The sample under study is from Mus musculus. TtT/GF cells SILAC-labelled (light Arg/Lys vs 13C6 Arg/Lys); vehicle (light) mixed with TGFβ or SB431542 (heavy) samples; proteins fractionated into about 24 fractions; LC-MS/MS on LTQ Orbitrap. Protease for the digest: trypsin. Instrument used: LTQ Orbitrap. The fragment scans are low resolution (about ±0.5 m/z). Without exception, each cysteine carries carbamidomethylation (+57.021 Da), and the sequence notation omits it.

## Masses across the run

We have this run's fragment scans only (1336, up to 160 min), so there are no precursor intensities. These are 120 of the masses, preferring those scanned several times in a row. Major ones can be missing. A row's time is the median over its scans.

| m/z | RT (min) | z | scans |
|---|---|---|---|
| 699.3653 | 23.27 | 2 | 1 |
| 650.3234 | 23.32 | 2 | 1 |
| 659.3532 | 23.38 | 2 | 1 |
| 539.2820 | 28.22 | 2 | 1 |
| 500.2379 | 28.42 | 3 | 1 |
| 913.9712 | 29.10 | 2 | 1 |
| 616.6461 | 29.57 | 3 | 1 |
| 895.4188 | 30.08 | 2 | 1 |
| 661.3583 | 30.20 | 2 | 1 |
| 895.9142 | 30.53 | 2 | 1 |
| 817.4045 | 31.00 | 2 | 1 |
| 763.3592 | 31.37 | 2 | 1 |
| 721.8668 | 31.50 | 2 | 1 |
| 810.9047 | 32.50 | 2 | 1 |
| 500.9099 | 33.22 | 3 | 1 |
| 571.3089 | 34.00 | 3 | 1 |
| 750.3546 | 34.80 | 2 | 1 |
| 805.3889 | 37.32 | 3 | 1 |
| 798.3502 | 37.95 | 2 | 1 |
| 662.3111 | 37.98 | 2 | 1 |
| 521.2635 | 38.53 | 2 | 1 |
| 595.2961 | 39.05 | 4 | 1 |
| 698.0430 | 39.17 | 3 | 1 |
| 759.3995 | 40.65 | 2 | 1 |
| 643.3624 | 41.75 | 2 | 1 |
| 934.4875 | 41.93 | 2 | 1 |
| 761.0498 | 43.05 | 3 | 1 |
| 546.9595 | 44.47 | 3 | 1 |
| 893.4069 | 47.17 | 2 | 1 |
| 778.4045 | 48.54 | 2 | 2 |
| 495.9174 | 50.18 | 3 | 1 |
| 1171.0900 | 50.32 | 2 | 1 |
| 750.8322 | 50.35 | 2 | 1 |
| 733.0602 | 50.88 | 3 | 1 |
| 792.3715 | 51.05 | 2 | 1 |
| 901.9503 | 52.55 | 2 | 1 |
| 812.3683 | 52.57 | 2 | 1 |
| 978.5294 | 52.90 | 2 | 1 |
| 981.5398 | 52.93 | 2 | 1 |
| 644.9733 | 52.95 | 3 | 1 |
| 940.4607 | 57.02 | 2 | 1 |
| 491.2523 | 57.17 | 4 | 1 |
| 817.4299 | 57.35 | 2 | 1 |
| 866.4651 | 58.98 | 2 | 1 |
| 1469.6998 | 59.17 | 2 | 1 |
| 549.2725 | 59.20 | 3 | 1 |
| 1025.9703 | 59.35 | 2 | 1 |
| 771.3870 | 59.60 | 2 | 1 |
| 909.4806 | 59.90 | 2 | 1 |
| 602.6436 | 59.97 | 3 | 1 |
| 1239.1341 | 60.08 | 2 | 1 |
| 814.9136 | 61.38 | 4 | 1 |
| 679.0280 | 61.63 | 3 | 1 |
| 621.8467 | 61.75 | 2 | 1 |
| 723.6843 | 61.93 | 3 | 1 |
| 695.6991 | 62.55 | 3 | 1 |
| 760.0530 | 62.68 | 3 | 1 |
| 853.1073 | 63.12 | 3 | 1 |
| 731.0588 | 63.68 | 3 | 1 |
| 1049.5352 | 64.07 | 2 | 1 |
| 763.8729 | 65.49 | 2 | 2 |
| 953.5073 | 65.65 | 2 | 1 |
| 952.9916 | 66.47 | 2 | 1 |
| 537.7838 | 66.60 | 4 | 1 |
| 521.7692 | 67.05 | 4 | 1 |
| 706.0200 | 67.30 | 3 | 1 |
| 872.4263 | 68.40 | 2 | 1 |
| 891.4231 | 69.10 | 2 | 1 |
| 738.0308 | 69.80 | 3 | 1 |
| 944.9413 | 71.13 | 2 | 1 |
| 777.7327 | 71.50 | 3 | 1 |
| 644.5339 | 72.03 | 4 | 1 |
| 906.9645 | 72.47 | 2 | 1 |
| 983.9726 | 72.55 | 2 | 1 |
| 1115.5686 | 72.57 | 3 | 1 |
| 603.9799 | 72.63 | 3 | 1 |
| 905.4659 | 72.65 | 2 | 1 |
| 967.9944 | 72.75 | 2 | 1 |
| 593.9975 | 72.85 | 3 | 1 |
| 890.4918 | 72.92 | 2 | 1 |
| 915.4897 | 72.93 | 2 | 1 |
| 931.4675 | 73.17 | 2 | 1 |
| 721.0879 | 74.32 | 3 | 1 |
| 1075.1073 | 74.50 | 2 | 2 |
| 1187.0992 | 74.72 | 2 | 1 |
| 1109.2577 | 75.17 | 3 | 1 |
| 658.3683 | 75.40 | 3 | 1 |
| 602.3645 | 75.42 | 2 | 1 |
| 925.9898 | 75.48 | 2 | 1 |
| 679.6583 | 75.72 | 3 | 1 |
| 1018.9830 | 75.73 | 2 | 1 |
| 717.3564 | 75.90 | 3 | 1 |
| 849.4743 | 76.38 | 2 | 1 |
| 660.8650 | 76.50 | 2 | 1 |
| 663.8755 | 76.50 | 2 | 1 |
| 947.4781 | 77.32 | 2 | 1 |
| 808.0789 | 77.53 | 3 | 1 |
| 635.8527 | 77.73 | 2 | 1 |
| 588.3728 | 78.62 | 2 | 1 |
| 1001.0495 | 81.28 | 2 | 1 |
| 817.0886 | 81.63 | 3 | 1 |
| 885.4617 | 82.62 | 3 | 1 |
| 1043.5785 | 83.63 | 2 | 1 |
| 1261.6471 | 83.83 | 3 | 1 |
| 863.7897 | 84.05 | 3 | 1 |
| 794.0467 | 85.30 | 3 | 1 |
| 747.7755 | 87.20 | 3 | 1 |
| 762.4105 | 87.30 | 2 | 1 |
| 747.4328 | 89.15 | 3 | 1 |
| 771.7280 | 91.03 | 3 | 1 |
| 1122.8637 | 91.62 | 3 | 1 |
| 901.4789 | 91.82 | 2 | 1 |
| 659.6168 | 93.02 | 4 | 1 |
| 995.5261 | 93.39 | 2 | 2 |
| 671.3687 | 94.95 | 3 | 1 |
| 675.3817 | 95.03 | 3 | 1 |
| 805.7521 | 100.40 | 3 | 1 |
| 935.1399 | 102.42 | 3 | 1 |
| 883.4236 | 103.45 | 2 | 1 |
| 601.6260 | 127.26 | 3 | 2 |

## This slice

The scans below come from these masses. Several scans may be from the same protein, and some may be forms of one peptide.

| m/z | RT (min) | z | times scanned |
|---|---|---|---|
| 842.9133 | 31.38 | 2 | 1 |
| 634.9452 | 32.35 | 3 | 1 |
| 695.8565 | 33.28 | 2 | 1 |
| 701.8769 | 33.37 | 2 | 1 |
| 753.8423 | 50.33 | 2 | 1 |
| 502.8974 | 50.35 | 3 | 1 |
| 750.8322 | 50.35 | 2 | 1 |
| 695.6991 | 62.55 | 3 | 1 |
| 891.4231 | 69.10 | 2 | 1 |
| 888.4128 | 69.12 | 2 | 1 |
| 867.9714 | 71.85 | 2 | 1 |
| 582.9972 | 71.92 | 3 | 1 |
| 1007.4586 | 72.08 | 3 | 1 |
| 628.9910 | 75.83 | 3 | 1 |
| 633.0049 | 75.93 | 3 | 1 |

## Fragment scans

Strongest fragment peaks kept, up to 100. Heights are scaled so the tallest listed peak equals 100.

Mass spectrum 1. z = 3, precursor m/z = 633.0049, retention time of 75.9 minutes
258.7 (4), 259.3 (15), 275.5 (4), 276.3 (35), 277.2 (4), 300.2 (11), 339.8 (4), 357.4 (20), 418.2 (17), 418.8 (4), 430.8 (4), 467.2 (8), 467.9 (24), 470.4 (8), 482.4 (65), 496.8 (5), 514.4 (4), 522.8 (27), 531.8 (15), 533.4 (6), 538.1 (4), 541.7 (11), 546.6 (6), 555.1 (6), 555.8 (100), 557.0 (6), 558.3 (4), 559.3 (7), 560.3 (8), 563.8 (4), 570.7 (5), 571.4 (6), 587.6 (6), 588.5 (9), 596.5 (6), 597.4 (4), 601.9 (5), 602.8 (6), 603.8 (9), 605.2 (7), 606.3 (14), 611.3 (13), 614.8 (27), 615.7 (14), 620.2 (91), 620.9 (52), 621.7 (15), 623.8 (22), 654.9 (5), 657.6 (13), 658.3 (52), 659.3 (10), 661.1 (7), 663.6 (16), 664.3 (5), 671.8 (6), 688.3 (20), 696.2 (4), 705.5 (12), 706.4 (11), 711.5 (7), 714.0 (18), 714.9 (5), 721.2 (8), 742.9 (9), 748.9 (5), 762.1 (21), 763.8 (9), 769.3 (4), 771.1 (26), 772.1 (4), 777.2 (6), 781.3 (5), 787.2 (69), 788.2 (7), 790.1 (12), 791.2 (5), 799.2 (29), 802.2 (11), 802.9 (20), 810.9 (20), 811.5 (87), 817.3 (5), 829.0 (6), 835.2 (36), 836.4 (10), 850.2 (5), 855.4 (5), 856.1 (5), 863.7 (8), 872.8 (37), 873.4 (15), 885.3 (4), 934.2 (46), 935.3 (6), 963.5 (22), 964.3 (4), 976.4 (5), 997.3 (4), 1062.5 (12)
Peak labels:
- 276.3: b2
- 300.2: y2
- 357.4: y3
- 418.2: b7^2
- 467.9: y8^2
- 470.4: y4
- 482.4: b8^2
- 531.8: y9^2
- 555.8: b9^2
- 559.3: b5
- 571.4: y5
- 611.3: b10-H2O^2
- 620.2: b10^2
- 658.3: y6
- 659.3: y6+i
- 688.3: b6-H2O
- 705.5: b12-H2O^2
- 769.3: y7-H2O
- 771.1: b13^2
- 787.2: y7
- 788.2: y7+i
- 799.2: b14^2
- 811.5: y14^2
- 817.3: b7-H2O
- 835.2: b7
- 836.4: b7+i
- 872.8: b15^2
- 934.2: y8
- 935.3: y8+i
- 963.5: b8
- 964.3: b8+i
- 1062.5: y9
Top candidate: IR(+6)PGEFEQFESTIGFK(+6)
How sure: high, 99%

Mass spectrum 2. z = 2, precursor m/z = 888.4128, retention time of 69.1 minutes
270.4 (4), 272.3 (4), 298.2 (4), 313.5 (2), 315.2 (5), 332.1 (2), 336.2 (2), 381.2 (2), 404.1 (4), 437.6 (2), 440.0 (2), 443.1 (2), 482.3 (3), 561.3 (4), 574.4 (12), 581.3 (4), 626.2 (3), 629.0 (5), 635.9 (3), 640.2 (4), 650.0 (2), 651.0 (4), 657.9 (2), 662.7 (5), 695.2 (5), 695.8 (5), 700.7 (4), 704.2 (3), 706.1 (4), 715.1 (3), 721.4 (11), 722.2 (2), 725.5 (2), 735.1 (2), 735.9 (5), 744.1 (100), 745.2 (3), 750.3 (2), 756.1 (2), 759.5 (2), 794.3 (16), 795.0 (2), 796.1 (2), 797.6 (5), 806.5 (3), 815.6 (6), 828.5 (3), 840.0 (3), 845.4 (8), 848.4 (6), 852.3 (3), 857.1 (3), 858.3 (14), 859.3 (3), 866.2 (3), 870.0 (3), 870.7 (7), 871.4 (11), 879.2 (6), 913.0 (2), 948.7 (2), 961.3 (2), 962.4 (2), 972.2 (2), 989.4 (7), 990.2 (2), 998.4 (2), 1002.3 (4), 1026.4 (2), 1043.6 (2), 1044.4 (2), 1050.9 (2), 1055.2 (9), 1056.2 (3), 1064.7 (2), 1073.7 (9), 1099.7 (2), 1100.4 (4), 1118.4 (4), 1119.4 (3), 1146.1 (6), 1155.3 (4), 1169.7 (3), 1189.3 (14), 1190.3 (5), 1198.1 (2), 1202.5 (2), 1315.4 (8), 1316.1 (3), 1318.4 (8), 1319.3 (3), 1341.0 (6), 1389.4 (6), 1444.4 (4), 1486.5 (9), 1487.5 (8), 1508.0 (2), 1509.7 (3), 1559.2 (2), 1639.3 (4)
Peak labels:
- 332.1: y3
- 440.0: b5-H2O
- 443.1: y4-H2O
- 574.4: y5
- 640.2: b7-H2O
- 704.2: y6-NH3
- 721.4: y6
- 722.2: y6+i
- 744.1: y13^2
- 794.3: y14^2
- 858.3: y7
- 859.3: y7+i
- 989.4: y8
- 1055.2: b10
- 1056.2: b10+i
- 1100.4: y9-H2O
- 1118.4: y9
- 1119.4: y9+i
- 1189.3: y10
- 1190.3: y10+i
- 1315.4: b12
- 1318.4: y11
- 1319.3: y11+i
- 1389.4: y12
- 1444.4: b13
- 1486.5: y13
- 1487.5: y13+i
Top candidate: GMTPAEAEMHFLENAK
How sure: high, 99%

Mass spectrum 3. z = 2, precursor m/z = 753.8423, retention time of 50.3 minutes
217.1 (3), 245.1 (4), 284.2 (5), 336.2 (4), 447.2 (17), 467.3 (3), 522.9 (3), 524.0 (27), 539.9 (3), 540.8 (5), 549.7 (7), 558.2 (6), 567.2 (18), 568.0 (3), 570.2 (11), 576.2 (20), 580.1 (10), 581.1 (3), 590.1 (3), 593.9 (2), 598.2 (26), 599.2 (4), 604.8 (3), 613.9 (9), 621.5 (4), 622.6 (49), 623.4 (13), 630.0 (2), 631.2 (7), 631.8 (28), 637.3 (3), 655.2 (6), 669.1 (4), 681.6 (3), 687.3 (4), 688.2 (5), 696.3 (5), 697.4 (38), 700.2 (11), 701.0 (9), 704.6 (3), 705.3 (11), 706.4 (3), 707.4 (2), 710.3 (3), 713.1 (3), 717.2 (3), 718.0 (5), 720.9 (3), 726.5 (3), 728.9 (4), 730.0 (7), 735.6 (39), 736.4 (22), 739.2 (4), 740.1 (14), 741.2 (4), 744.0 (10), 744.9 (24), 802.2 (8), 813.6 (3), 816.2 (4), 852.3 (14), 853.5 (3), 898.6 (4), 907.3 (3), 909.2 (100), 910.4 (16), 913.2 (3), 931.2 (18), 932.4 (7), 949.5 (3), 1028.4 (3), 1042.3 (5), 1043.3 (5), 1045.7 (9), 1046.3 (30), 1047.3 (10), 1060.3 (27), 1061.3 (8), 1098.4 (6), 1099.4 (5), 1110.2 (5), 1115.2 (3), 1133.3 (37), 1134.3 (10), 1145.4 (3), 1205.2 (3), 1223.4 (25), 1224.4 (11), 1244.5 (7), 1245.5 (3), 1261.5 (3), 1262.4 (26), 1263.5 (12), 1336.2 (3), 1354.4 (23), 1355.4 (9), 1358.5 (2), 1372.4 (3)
Peak labels:
- 245.1: b2
- 284.2: y2
- 447.2: y3
- 524.0: y8^2
- 567.2: y9^2
- 570.2: a5
- 576.2: y4
- 580.1: b5-H2O
- 598.2: b5
- 599.2: b5+i
- 622.6: y10-H2O^2
- 631.8: y10^2
- 655.2: b6
- 687.3: y5-H2O
- 697.4: y11^2
- 705.3: y5
- 706.4: y5+i
- 744.9: p-H2O^2
- 802.2: b7
- 852.3: y6
- 909.2: y7
- 910.4: y7+i
- 913.2: b8-H2O
- 931.2: b8
- 932.4: b8+i
- 1028.4: y8-H2O
- 1042.3: b9-H2O
- 1046.3: y8
- 1047.3: y8+i
- 1060.3: b9
- 1061.3: b9+i
- 1133.3: y9
- 1134.3: y9+i
- 1223.4: b10
- 1224.4: b10+i
- 1244.5: y10-H2O
- 1262.4: y10
- 1263.5: y10+i
- 1354.4: b11
- 1355.4: b11+i
Top candidate: LMESHGFEEYMK(+6)
How sure: high, 99%

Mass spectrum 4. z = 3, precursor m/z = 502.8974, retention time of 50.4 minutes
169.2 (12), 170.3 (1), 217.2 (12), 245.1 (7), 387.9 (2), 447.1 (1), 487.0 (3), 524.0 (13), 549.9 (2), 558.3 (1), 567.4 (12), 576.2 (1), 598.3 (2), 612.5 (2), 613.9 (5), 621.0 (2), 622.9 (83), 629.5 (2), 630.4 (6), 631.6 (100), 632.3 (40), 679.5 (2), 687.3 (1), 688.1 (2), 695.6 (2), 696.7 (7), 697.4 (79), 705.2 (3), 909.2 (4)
Same neutral mass as scan 3, in a different charge state and at about the same time. Recurring here: that scan's b2, y5, y7, y8^2, y9^2, y10^2 and y11^2.
Peak labels:
- 217.2: a2
- 245.1: b2
- 524.0: y8^2
- 567.4: y9^2
- 622.9: y10-H2O^2
- 631.6: y10^2
- 697.4: y11^2
- 705.2: y5
- 909.2: y7
Top candidate: LMESHGFEEYMK(+6)
How sure: high, 99%

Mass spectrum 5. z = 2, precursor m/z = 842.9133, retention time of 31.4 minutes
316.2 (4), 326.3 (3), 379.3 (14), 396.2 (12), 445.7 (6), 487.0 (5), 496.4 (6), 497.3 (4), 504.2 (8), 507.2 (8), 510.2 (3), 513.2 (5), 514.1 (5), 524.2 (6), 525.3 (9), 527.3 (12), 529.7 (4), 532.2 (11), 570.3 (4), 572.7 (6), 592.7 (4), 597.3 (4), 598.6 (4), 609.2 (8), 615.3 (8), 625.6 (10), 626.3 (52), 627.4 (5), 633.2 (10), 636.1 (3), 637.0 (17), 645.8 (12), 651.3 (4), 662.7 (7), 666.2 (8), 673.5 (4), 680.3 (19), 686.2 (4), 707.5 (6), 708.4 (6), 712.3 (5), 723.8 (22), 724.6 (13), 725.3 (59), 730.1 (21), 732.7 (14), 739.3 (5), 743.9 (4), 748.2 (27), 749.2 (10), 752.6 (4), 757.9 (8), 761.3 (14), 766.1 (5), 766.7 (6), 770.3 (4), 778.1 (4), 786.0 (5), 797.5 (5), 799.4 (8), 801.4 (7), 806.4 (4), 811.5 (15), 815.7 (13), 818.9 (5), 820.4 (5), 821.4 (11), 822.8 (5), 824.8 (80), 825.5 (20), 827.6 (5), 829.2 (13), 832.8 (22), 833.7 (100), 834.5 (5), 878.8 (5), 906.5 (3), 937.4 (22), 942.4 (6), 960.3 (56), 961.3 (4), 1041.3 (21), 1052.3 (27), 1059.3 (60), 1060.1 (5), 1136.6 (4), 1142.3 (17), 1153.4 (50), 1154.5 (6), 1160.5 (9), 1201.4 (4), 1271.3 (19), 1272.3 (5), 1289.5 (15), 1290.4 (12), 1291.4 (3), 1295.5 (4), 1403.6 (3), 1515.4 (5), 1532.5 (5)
Peak labels:
- 396.2: y3
- 504.2: a5
- 514.1: b5-H2O
- 525.3: y4
- 532.2: b5
- 609.2: y5-NH3
- 626.3: y5
- 627.4: y5+i
- 633.2: b6
- 645.8: y11^2
- 680.3: y12-H2O^2
- 723.8: y13-H2O^2
- 725.3: y6
- 730.1: b7-H2O
- 732.7: y13^2
- 748.2: b7
- 749.2: b7+i
- 761.3: y14^2
- 820.4: y7-H2O
- 821.4: y7-NH3
- 829.2: b8-H2O
- 833.7: p-H2O^2
- 937.4: y8
- 942.4: b9-H2O
- 960.3: b9
- 961.3: b9+i
- 1041.3: b10-H2O
- 1052.3: y9
- 1059.3: b10
- 1060.1: b10+i
- 1142.3: b11-H2O
- 1153.4: y10
- 1154.5: y10+i
- 1160.5: b11
- 1289.5: b12
- 1403.6: b13
- 1532.5: b14
Top candidate: YGSSHTDVIVTENEK(+6)
How sure: high, 99%

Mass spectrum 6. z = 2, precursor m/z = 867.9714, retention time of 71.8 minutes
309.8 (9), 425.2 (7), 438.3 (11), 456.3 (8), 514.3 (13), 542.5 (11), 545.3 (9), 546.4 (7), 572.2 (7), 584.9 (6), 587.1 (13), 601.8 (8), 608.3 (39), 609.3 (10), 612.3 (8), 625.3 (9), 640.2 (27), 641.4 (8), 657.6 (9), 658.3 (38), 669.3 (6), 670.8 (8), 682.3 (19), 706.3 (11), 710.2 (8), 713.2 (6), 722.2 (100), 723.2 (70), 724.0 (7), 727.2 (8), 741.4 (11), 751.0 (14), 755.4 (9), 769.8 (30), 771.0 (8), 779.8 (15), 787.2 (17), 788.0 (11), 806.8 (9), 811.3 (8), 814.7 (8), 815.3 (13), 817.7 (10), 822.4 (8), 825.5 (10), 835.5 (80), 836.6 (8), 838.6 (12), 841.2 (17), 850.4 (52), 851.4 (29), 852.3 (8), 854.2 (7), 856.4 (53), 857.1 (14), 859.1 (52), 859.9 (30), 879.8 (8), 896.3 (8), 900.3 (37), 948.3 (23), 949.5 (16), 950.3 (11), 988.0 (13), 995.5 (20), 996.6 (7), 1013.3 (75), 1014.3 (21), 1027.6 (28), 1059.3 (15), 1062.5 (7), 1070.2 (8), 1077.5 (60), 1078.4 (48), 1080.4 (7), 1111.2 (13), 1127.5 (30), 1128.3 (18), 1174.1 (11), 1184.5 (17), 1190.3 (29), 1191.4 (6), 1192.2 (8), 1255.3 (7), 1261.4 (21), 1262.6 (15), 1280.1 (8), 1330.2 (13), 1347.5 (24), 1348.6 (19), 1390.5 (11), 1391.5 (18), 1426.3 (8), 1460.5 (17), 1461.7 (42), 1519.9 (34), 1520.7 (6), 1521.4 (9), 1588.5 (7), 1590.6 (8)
Peak labels:
- 545.3: b5
- 608.3: y5
- 609.3: y5+i
- 640.2: b6-H2O
- 641.4: b6-H2O+i
- 658.3: b6
- 722.2: y6
- 787.2: b7
- 835.5: y7
- 836.6: y7+i
- 859.1: p-H2O^2
- 900.3: b8
- 948.3: y8
- 949.5: y8+i
- 995.5: b9-H2O
- 996.6: b9-H2O+i
- 1013.3: b9
- 1014.3: b9+i
- 1077.5: y9
- 1078.4: y9+i
- 1127.5: b10
- 1128.3: b10+i
- 1184.5: b11
- 1190.3: y10
- 1191.4: y10+i
- 1261.4: y11
- 1347.5: b12
- 1348.6: b12+i
- 1390.5: y12
- 1460.5: b13
- 1519.9: y13
- 1520.7: y13+i
- 1588.5: b14
Top candidate: SKEEALELINGYIQK
How sure: high, 99%

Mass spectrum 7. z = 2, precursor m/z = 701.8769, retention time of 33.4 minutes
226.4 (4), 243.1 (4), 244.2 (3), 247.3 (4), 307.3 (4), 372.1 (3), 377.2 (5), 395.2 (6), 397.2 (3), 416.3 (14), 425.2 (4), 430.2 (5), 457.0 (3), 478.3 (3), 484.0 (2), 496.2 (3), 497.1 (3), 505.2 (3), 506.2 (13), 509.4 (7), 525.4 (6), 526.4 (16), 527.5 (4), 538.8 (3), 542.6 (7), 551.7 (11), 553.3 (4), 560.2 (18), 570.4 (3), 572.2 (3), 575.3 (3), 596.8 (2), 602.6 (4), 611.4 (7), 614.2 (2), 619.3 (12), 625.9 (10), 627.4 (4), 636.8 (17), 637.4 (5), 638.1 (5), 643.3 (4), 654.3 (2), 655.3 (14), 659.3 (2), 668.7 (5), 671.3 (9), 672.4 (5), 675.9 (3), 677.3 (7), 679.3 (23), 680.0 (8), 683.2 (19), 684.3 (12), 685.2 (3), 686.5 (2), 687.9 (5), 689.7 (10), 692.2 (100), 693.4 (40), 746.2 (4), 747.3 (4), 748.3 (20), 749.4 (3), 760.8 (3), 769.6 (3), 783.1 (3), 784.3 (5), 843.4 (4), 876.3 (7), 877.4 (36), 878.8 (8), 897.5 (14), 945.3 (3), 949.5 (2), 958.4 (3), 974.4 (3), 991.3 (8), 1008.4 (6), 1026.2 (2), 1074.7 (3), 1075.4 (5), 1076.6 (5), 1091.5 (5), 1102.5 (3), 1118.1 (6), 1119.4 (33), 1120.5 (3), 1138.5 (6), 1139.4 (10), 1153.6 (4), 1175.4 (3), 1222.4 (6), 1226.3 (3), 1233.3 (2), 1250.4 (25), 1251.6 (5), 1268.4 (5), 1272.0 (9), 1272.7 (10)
Peak labels:
- 377.2: b3
- 395.2: y3-NH3
- 478.3: a4
- 506.2: b4
- 526.4: y4
- 527.5: y4+i
- 560.2: b9^2
- 619.3: b5
- 625.9: b10^2
- 655.3: y5
- 748.3: b6
- 749.4: b6+i
- 784.3: y6
- 877.4: b7
- 897.5: y7
- 974.4: b8-NH3
- 991.3: b8
- 1008.4: y8-H2O
- 1102.5: b9-NH3
- 1119.4: b9
- 1120.5: b9+i
- 1139.4: y9
- 1250.4: b10
- 1251.6: b10+i
Top candidate: TR(+6)LELEENQMK(+6)
How sure: high, 99%

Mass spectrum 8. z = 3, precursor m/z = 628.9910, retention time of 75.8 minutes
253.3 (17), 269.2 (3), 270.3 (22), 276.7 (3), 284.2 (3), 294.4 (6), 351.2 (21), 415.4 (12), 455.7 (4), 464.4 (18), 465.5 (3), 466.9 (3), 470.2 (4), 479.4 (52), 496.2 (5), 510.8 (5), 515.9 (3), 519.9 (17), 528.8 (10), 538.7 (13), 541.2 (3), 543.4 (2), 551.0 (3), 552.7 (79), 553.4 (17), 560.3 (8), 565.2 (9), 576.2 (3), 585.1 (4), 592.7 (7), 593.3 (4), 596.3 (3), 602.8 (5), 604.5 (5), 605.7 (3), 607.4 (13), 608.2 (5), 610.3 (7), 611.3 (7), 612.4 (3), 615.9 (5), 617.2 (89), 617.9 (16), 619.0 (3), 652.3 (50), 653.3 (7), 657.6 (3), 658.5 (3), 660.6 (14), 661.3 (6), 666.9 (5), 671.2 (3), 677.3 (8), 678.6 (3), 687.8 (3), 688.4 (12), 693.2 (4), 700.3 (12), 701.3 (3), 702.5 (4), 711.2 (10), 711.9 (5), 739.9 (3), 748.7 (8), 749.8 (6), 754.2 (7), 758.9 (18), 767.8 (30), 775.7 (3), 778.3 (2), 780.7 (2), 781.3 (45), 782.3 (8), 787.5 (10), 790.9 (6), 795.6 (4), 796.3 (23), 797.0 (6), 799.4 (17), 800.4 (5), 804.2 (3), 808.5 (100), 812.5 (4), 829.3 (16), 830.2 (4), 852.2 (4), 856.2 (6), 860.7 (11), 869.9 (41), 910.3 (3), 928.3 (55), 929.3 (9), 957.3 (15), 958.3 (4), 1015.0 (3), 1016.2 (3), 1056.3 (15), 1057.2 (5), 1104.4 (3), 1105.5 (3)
Peak labels:
- 270.3: b2
- 351.2: y3
- 415.4: b7^2
- 464.4: y4
- 465.5: y4+i
- 479.4: b8^2
- 519.9: y9-H2O^2
- 528.8: y9^2
- 552.7: b9^2
- 553.4: b5
- 565.2: y5
- 617.2: b10^2
- 652.3: y6
- 653.3: y6+i
- 660.6: b11^2
- 700.3: b6
- 701.3: b6+i
- 711.2: b12^2
- 758.9: b13-H2O^2
- 767.8: b13^2
- 781.3: y7
- 782.3: y7+i
- 787.5: b14-H2O^2
- 796.3: b14^2
- 799.4: y14-H2O^2
- 808.5: y14^2
- 829.3: b7
- 830.2: b7+i
- 869.9: b15^2
- 928.3: y8
- 929.3: y8+i
- 957.3: b8
- 958.3: b8+i
- 1056.3: y9
- 1057.2: y9+i
- 1104.4: b9
Top candidate: IRPGEFEQFESTIGFK
How sure: high, 99%

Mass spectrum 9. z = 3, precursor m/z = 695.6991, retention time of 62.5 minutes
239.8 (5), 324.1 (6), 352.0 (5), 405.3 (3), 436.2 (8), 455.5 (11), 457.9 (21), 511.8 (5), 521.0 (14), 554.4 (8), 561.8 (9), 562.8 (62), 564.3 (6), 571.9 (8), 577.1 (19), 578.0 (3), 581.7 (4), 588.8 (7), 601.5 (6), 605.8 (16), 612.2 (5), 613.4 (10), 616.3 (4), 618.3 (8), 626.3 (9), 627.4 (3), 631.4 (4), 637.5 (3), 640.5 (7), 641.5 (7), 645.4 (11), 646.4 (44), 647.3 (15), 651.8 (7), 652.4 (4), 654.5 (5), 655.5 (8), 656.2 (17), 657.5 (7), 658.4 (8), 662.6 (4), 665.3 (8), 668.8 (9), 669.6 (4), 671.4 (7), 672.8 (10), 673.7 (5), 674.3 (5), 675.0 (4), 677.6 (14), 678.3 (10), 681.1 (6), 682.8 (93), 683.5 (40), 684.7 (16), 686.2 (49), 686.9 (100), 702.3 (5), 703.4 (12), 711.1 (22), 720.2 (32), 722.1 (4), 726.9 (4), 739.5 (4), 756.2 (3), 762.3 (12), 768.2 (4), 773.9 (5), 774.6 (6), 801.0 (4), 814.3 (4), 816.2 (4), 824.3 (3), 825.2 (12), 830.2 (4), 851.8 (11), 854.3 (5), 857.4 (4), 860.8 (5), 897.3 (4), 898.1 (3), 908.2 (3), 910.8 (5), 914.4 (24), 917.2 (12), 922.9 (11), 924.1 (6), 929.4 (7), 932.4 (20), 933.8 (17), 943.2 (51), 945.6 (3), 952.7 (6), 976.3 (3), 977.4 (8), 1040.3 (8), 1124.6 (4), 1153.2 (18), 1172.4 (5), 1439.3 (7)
Peak labels:
- 436.2: y4
- 457.9: y10-H2O^2
- 521.0: b9^2
- 562.8: y12-H2O^2
- 571.9: y12^2
- 577.1: b10^2
- 605.8: b11^2
- 646.4: y6
- 647.3: y6+i
- 656.2: b12^2
- 682.8: b13-H2O^2
- 703.4: y7
- 711.1: b14-H2O^2
- 720.2: b14^2
- 814.3: b7
- 851.8: b17-H2O^2
- 857.4: y9-H2O
- 860.8: b17^2
- 914.4: y10-H2O
- 917.2: b18^2
- 932.4: y10
- 943.2: b8
- 977.4: y19-H2O^2
- 1040.3: b9
- 1124.6: y12-H2O
Top candidate: ISMSHEEEPLGTAGPLALAR(+6)
How sure: high, 99%

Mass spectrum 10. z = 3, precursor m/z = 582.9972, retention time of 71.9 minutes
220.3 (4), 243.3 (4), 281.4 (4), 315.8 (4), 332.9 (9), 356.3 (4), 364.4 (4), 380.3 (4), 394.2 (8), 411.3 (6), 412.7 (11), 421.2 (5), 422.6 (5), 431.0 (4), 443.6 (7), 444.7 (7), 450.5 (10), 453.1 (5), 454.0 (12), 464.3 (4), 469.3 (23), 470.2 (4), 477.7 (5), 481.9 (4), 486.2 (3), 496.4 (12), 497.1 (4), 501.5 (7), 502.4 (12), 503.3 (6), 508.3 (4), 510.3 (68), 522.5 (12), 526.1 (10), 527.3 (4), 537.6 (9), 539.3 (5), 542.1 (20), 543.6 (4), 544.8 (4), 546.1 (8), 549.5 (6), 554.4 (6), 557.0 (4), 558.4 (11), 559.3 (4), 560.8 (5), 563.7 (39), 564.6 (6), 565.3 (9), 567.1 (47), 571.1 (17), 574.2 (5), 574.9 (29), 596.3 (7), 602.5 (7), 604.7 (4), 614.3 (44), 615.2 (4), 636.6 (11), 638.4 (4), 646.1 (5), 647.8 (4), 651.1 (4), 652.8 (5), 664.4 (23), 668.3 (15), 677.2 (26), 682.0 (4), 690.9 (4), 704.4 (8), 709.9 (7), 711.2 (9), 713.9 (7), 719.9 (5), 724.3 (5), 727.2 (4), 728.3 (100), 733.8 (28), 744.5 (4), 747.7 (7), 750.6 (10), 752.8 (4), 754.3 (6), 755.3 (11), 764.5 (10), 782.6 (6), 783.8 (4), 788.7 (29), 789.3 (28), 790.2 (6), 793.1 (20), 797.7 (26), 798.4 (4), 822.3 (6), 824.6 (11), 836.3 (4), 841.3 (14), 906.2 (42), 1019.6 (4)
Peak labels:
- 332.9: b6^2
- 394.2: y3
- 454.0: b8^2
- 510.3: b9^2
- 542.1: y9^2
- 558.4: b10-H2O^2
- 567.1: b10^2
- 614.3: y5
- 615.2: y5+i
- 664.4: b6
- 668.3: b12-H2O^2
- 677.2: b12^2
- 711.2: y6-NH3
- 728.3: y6
- 733.8: b13^2
- 797.7: b14^2
- 841.3: y7
- 906.2: b8
- 1019.6: b9
Top candidate: SK(+6)EEALELINGYIQK(+6)
How sure: high, 99%

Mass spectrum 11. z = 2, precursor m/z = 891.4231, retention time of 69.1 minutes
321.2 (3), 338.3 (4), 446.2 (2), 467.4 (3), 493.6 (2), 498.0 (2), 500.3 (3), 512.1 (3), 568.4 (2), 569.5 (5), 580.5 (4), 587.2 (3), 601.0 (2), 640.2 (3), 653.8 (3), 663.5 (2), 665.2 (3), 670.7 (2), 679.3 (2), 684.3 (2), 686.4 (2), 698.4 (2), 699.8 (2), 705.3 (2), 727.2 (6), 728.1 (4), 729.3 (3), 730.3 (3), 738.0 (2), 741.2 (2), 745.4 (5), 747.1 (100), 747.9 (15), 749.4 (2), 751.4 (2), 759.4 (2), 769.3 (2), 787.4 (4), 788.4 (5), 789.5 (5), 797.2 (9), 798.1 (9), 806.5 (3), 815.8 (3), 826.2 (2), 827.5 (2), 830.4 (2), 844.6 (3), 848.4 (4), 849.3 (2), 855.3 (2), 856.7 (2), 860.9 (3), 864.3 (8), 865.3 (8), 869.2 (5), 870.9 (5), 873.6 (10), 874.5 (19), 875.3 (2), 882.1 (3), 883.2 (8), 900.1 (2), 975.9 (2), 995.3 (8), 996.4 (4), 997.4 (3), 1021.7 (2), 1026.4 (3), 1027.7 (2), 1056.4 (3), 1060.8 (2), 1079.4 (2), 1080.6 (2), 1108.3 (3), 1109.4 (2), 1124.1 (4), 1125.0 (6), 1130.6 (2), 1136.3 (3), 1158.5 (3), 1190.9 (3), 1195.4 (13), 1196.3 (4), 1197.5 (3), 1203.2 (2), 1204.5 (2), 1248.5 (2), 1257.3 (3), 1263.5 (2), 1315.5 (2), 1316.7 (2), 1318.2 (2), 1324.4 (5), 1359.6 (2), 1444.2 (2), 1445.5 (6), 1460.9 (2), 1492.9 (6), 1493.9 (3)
Compared with scan 2, this peptide measures about 6.02 Da heavier. The peaks in common include scan 2's b12. Shifted by that mass: scan 2's y6 to 727.2, y7 to 864.3, y8 to 995.3, y10 to 1195.4, y11 to 1324.4.
Peak labels:
- 587.2: b6
- 640.2: b7-H2O
- 727.2: y6
- 747.1: y13^2
- 797.2: y14^2
- 864.3: y7
- 900.1: b9-H2O
- 995.3: y8
- 996.4: y8+i
- 1195.4: y10
- 1196.3: y10+i
- 1315.5: b12
- 1316.7: b12+i
- 1324.4: y11
Top candidate: GMTPAEAEMHFLENAK(+6)
How sure: high, 99%

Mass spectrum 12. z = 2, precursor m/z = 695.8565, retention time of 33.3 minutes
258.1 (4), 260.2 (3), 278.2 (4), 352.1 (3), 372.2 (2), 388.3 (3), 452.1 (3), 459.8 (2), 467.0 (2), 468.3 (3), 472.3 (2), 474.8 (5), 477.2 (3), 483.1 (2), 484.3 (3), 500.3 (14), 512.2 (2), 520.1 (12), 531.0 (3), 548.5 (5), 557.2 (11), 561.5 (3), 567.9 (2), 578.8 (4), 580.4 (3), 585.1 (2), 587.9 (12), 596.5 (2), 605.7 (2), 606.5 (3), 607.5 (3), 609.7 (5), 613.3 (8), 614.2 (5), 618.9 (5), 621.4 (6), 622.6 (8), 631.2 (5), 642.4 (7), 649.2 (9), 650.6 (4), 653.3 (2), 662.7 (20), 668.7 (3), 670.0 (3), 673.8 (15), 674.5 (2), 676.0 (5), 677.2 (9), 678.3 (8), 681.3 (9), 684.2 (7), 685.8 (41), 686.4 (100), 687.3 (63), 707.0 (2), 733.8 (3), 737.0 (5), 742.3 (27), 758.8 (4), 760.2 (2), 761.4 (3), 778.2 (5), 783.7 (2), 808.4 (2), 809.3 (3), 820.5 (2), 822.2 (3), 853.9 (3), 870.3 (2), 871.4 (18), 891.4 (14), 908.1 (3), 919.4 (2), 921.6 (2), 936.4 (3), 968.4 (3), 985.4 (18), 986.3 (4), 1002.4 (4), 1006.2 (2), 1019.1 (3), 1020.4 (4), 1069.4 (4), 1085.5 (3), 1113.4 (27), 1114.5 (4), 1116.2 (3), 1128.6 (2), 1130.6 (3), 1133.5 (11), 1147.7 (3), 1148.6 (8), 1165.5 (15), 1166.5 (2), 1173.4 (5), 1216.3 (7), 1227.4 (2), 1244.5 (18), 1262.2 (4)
Peak labels:
- 258.1: b2
- 472.3: a4
- 483.1: b4-NH3
- 500.3: b4
- 520.1: y4
- 557.2: b9^2
- 613.3: b5
- 631.2: y5-H2O
- 649.2: y5
- 686.4: p-H2O^2
- 742.3: b6
- 778.2: y6
- 871.4: b7
- 891.4: y7
- 968.4: b8-NH3
- 985.4: b8
- 986.3: b8+i
- 1002.4: y8-H2O
- 1020.4: y8
- 1085.5: a9
- 1113.4: b9
- 1114.5: b9+i
- 1133.5: y9
- 1244.5: b10
Top candidate: TRLELEENQMK
How sure: high, 99%

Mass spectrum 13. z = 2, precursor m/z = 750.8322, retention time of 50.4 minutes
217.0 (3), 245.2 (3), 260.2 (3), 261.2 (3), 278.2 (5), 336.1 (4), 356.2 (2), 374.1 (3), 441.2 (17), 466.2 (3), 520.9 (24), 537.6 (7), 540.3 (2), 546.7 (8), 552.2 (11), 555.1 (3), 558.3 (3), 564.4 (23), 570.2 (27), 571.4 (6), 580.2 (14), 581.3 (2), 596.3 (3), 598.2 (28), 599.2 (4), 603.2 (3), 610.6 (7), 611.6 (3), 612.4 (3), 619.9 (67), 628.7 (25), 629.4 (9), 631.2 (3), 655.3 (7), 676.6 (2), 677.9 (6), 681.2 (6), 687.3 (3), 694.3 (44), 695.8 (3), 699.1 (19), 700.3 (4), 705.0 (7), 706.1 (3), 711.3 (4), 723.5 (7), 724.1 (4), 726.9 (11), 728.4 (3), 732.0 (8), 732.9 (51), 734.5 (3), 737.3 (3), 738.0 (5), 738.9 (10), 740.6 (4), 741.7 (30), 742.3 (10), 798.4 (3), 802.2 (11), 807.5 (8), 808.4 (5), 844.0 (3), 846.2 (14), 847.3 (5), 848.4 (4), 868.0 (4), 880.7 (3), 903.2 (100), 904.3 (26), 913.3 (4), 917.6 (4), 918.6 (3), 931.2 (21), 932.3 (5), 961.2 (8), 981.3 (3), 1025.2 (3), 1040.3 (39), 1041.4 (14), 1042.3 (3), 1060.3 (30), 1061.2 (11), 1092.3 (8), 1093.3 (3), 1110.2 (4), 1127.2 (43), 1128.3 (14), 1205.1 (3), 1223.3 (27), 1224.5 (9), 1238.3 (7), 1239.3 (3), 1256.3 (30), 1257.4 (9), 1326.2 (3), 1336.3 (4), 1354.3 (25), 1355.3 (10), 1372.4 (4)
Relative to scan 3, this peptide measures about 6.02 Da lighter. Shared peaks include scan 3's b5, b7, b8, b9, b10 and b11. Shifted by that mass: that scan's y3 to 441.2, y5 to 699.1, y6 to 846.2, y7 to 903.2, y8 to 1040.3.
Peak labels:
- 217.0: a2
- 374.1: b3
- 441.2: y3
- 520.9: y8^2
- 564.4: y9^2
- 570.2: y4 or a5
- 580.2: b5-H2O
- 581.3: b5-H2O+i
- 598.2: b5
- 599.2: b5+i
- 619.9: y10-H2O^2
- 628.7: y10^2
- 694.3: y11^2
- 699.1: y5
- 741.7: p-H2O^2
- 802.2: b7
- 846.2: y6
- 847.3: y6+i
- 903.2: y7
- 904.3: y7+i
- 913.3: b8-H2O
- 931.2: b8
- 932.3: b8+i
- 1040.3: y8
- 1041.4: y8+i
- 1060.3: b9
- 1061.2: b9+i
- 1127.2: y9
- 1128.3: y9+i
- 1223.3: b10
- 1224.5: b10+i
- 1238.3: y10-H2O
- 1256.3: y10
- 1257.4: y10+i
- 1336.3: b11-H2O
- 1354.3: b11
- 1355.3: b11+i
Top candidate: LMESHGFEEYMK
How sure: high, 99%

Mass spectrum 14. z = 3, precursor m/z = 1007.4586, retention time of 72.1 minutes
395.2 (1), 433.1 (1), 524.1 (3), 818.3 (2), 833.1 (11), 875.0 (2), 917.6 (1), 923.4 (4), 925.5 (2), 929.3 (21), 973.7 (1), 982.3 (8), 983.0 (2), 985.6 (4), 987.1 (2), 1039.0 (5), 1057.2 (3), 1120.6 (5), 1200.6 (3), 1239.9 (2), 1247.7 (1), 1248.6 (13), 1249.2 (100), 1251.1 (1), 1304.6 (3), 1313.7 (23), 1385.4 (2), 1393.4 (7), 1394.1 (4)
Peak labels:
- 524.1: b4
- 833.1: y20^3
- 925.5: y15^2
- 929.3: y22^3
- 982.3: y16^2
- 1039.0: y17^2
- 1057.2: b8
- 1120.6: y18^2
- 1239.9: y20-H2O^2
- 1249.2: y20^2
- 1304.6: y21-H2O^2
- 1313.7: y21^2
- 1385.4: b11
- 1393.4: y22^2
Top candidate: AYCEPCYINTLEQCSVCSK(+6)PIMER(+6)
How sure: fairly high, 90%

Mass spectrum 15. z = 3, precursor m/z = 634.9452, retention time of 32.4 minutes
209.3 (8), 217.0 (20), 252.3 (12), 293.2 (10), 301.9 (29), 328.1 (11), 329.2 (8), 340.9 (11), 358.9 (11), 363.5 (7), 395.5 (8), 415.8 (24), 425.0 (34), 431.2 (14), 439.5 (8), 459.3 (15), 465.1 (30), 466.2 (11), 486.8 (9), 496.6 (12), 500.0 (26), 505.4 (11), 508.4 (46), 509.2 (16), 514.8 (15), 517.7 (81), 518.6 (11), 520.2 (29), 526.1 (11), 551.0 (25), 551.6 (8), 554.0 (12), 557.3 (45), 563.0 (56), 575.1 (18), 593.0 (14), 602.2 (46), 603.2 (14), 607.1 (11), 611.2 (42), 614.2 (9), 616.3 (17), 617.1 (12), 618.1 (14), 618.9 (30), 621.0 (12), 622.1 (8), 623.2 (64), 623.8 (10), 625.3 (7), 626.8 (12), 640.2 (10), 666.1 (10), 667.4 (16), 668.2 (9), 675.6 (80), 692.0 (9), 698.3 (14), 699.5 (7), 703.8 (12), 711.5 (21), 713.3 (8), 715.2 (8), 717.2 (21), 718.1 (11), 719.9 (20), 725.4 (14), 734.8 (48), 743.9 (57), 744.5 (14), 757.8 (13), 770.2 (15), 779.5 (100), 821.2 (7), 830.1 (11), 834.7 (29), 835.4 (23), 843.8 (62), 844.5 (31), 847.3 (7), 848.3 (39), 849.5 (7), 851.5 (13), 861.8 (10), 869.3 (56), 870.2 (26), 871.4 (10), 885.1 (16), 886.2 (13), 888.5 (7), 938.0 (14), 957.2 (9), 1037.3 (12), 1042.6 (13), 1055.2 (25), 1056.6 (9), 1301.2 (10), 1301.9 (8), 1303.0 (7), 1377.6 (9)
Peak labels:
- 217.0: b2
- 328.1: y2
- 425.0: y6^2
- 465.1: y3
- 466.2: y3+i
- 517.7: y8^2
- 526.1: a5 or b14^3
- 554.0: b5
- 563.0: y14^3
- 575.1: y9^2 or b15^3
- 602.2: y4
- 603.2: y4+i
- 607.1: b6-H2O
- 625.3: b6
- 675.6: y11^2
- 717.2: y5
- 718.1: y5+i
- 719.9: b13^2
- 743.9: y12^2
- 779.5: y13^2
- 843.8: y14^2
- 848.3: y6
- 861.8: b15^2
- 869.3: b8
- 870.2: b8+i
- 1055.2: b10
- 1301.2: b12
Top candidate: SEEAHAEDSVMDHHFR(+6)
How sure: high, 99%

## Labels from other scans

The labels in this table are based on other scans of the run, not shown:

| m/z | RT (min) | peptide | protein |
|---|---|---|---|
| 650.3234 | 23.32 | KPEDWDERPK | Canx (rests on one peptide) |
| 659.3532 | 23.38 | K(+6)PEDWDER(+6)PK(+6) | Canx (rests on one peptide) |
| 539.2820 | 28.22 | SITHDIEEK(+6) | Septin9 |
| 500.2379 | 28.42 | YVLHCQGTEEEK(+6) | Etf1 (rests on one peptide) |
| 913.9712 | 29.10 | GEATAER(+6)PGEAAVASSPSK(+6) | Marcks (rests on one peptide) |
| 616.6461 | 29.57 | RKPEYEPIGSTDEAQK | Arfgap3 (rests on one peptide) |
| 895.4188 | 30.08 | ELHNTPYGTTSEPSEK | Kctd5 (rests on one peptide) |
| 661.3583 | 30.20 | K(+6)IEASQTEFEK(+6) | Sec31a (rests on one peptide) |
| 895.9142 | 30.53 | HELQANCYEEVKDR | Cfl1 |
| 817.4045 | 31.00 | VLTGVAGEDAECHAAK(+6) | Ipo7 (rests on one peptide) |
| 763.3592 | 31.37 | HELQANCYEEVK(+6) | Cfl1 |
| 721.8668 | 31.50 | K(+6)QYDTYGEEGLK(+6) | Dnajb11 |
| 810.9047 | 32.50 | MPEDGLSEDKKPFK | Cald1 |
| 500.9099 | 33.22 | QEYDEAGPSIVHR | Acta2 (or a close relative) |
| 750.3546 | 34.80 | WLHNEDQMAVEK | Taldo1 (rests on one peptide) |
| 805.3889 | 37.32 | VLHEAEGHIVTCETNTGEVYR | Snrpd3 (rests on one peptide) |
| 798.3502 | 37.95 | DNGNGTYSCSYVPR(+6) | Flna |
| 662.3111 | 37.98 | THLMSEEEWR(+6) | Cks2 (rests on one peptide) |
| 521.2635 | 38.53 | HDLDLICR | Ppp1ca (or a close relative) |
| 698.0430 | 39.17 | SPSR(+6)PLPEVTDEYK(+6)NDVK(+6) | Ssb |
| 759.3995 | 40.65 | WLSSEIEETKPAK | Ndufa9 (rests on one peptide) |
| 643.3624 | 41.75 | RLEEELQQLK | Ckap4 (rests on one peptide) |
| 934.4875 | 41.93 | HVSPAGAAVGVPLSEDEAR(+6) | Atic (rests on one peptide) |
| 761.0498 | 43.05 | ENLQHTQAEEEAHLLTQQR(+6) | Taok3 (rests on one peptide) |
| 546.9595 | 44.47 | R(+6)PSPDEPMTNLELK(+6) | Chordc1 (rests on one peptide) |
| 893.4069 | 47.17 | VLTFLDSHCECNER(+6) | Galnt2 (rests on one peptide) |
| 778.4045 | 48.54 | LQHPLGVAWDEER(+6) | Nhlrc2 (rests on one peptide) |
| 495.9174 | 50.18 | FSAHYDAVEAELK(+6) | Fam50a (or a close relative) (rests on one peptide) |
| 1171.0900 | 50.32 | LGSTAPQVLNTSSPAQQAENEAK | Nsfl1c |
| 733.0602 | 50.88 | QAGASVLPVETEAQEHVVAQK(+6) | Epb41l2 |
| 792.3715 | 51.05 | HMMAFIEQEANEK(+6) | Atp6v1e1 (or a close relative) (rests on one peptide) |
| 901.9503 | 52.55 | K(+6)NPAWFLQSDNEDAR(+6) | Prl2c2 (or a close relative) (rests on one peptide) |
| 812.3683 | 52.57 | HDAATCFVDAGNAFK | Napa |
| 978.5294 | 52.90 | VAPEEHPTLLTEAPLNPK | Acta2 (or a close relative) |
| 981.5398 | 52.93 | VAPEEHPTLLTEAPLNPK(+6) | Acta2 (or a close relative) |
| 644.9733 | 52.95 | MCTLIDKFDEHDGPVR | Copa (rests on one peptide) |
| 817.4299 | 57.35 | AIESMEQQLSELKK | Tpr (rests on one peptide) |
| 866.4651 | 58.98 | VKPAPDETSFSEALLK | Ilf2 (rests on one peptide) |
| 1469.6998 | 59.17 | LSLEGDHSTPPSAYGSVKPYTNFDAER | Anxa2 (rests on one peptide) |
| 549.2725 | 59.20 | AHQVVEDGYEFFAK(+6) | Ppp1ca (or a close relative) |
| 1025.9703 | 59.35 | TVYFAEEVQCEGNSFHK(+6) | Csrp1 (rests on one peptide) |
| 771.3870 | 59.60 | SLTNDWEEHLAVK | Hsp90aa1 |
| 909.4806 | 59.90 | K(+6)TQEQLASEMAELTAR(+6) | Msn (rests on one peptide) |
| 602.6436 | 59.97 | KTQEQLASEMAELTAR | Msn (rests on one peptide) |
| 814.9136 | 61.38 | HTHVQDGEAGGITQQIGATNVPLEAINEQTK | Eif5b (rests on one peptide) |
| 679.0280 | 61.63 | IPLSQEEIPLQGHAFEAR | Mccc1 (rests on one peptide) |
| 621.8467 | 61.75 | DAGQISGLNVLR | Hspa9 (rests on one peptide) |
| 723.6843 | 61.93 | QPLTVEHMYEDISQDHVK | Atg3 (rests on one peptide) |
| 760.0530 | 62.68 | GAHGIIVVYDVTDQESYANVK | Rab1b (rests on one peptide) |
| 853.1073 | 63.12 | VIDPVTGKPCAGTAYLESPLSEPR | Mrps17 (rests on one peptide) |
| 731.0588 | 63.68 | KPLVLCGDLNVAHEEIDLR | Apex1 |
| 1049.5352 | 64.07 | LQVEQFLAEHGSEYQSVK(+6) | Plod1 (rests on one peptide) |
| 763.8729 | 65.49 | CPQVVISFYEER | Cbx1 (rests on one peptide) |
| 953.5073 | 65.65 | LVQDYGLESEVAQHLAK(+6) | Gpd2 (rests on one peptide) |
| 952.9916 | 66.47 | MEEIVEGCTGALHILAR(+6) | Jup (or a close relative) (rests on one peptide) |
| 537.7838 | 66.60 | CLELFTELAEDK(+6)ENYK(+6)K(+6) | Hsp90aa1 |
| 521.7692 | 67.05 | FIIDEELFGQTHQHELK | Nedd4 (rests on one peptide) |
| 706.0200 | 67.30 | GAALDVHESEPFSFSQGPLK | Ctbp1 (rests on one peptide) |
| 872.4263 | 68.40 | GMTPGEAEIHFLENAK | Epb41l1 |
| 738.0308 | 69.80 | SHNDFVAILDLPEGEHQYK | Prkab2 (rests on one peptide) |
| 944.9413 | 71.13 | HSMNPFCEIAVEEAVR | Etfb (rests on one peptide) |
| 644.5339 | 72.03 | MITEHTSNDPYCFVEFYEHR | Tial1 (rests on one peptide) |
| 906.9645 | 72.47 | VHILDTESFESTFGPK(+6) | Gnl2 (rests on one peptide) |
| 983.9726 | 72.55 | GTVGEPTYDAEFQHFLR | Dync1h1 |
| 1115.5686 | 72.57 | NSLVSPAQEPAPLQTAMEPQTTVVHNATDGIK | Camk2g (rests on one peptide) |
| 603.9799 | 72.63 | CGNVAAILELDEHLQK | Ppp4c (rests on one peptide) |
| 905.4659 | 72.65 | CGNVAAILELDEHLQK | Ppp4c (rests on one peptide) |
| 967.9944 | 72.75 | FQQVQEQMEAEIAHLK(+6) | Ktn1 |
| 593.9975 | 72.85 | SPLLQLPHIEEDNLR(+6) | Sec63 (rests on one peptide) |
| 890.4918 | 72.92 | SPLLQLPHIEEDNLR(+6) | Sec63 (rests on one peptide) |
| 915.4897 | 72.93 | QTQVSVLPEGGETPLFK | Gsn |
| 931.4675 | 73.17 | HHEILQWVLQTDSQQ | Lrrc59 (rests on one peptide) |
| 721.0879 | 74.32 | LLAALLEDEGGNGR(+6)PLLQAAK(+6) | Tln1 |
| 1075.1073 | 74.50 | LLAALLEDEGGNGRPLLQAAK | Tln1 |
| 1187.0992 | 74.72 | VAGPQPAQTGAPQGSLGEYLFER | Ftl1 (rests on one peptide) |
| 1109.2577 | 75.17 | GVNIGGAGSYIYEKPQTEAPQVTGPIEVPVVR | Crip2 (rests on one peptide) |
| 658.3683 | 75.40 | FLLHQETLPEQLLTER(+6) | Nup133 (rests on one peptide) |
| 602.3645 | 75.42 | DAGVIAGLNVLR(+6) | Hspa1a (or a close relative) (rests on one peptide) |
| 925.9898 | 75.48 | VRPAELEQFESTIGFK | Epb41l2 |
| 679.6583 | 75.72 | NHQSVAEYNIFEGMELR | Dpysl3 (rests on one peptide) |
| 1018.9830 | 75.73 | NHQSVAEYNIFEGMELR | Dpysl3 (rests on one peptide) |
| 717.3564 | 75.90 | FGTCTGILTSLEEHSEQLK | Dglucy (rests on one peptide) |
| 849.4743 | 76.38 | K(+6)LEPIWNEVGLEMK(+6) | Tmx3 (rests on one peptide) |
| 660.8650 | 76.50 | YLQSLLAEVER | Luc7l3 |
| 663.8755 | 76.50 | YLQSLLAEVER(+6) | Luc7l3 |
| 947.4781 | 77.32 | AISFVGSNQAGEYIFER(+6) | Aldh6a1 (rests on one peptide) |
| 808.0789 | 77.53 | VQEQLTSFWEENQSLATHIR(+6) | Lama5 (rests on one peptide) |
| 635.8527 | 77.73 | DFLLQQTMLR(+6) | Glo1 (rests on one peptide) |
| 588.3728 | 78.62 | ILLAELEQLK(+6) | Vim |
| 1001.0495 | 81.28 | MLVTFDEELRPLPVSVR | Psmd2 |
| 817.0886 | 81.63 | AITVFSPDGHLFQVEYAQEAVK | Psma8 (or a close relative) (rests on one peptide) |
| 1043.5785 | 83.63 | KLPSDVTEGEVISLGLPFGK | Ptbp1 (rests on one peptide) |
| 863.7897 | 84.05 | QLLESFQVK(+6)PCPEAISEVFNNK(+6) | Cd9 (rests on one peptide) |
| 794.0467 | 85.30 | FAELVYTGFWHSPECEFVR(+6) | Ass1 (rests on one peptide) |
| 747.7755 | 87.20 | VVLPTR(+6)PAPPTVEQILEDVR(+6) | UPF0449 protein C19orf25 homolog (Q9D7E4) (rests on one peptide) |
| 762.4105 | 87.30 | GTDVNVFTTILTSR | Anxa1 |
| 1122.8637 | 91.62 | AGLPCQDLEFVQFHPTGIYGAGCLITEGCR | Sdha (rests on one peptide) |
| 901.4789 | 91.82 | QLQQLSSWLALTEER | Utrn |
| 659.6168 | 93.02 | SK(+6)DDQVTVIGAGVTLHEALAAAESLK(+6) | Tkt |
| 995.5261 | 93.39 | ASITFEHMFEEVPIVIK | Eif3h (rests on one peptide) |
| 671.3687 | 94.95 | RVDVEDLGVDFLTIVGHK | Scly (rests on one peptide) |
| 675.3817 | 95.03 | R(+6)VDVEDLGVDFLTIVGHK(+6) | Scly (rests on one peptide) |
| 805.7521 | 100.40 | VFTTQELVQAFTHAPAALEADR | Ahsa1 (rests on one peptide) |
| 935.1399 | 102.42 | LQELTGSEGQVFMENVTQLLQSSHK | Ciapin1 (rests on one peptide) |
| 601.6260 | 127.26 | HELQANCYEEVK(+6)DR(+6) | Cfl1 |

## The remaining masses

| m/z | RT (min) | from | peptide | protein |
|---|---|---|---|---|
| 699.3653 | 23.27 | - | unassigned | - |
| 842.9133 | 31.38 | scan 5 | YGSSHTDVIVTENEK(+6) | Aldh18a1 |
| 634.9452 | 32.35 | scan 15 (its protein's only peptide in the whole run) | SEEAHAEDSVMDHHFR(+6) | Serbp1 (rests on one peptide) |
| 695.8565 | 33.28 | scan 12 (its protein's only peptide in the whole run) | TRLELEENQMK | Abcf2 (rests on one peptide) |
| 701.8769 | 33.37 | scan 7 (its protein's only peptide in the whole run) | TR(+6)LELEENQMK(+6) | Abcf2 (rests on one peptide) |
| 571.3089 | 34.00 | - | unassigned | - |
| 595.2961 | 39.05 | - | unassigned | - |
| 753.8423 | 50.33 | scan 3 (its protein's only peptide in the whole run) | LMESHGFEEYMK(+6) | Fabp5 (rests on one peptide) |
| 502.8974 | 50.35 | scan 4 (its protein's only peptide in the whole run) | LMESHGFEEYMK(+6) | Fabp5 (rests on one peptide) |
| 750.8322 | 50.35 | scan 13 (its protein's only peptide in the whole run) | LMESHGFEEYMK | Fabp5 (rests on one peptide) |
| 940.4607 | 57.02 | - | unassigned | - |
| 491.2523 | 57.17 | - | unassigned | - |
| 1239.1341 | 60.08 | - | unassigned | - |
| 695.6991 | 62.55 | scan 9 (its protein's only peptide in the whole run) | ISMSHEEEPLGTAGPLALAR(+6) | Gmppb (rests on one peptide) |
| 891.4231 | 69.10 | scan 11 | GMTPAEAEMHFLENAK(+6) | Epb41l3 |
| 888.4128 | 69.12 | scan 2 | GMTPAEAEMHFLENAK | Epb41l3 |
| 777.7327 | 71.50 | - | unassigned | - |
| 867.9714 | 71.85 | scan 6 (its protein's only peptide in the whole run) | SKEEALELINGYIQK | Pin1 (rests on one peptide) |
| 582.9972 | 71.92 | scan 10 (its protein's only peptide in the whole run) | SK(+6)EEALELINGYIQK(+6) | Pin1 (rests on one peptide) |
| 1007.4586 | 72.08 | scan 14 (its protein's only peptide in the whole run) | AYCEPCYINTLEQCSVCSK(+6)PIMER(+6) | Lpp (rests on one peptide) |
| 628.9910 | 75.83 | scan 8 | IRPGEFEQFESTIGFK | Epb41l3 |
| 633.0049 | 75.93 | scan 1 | IR(+6)PGEFEQFESTIGFK(+6) | Epb41l3 |
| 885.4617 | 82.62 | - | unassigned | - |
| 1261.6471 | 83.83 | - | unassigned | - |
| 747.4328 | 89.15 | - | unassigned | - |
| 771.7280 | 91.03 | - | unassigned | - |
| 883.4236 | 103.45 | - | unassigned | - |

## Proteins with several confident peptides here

- Scans 1, 2, 8 and 11: 2 peptides of Band 4.1-like protein 3 (Epb41l3, Q9WV92). These scans cover residues 284-299 and 359-374 of its 929 residues.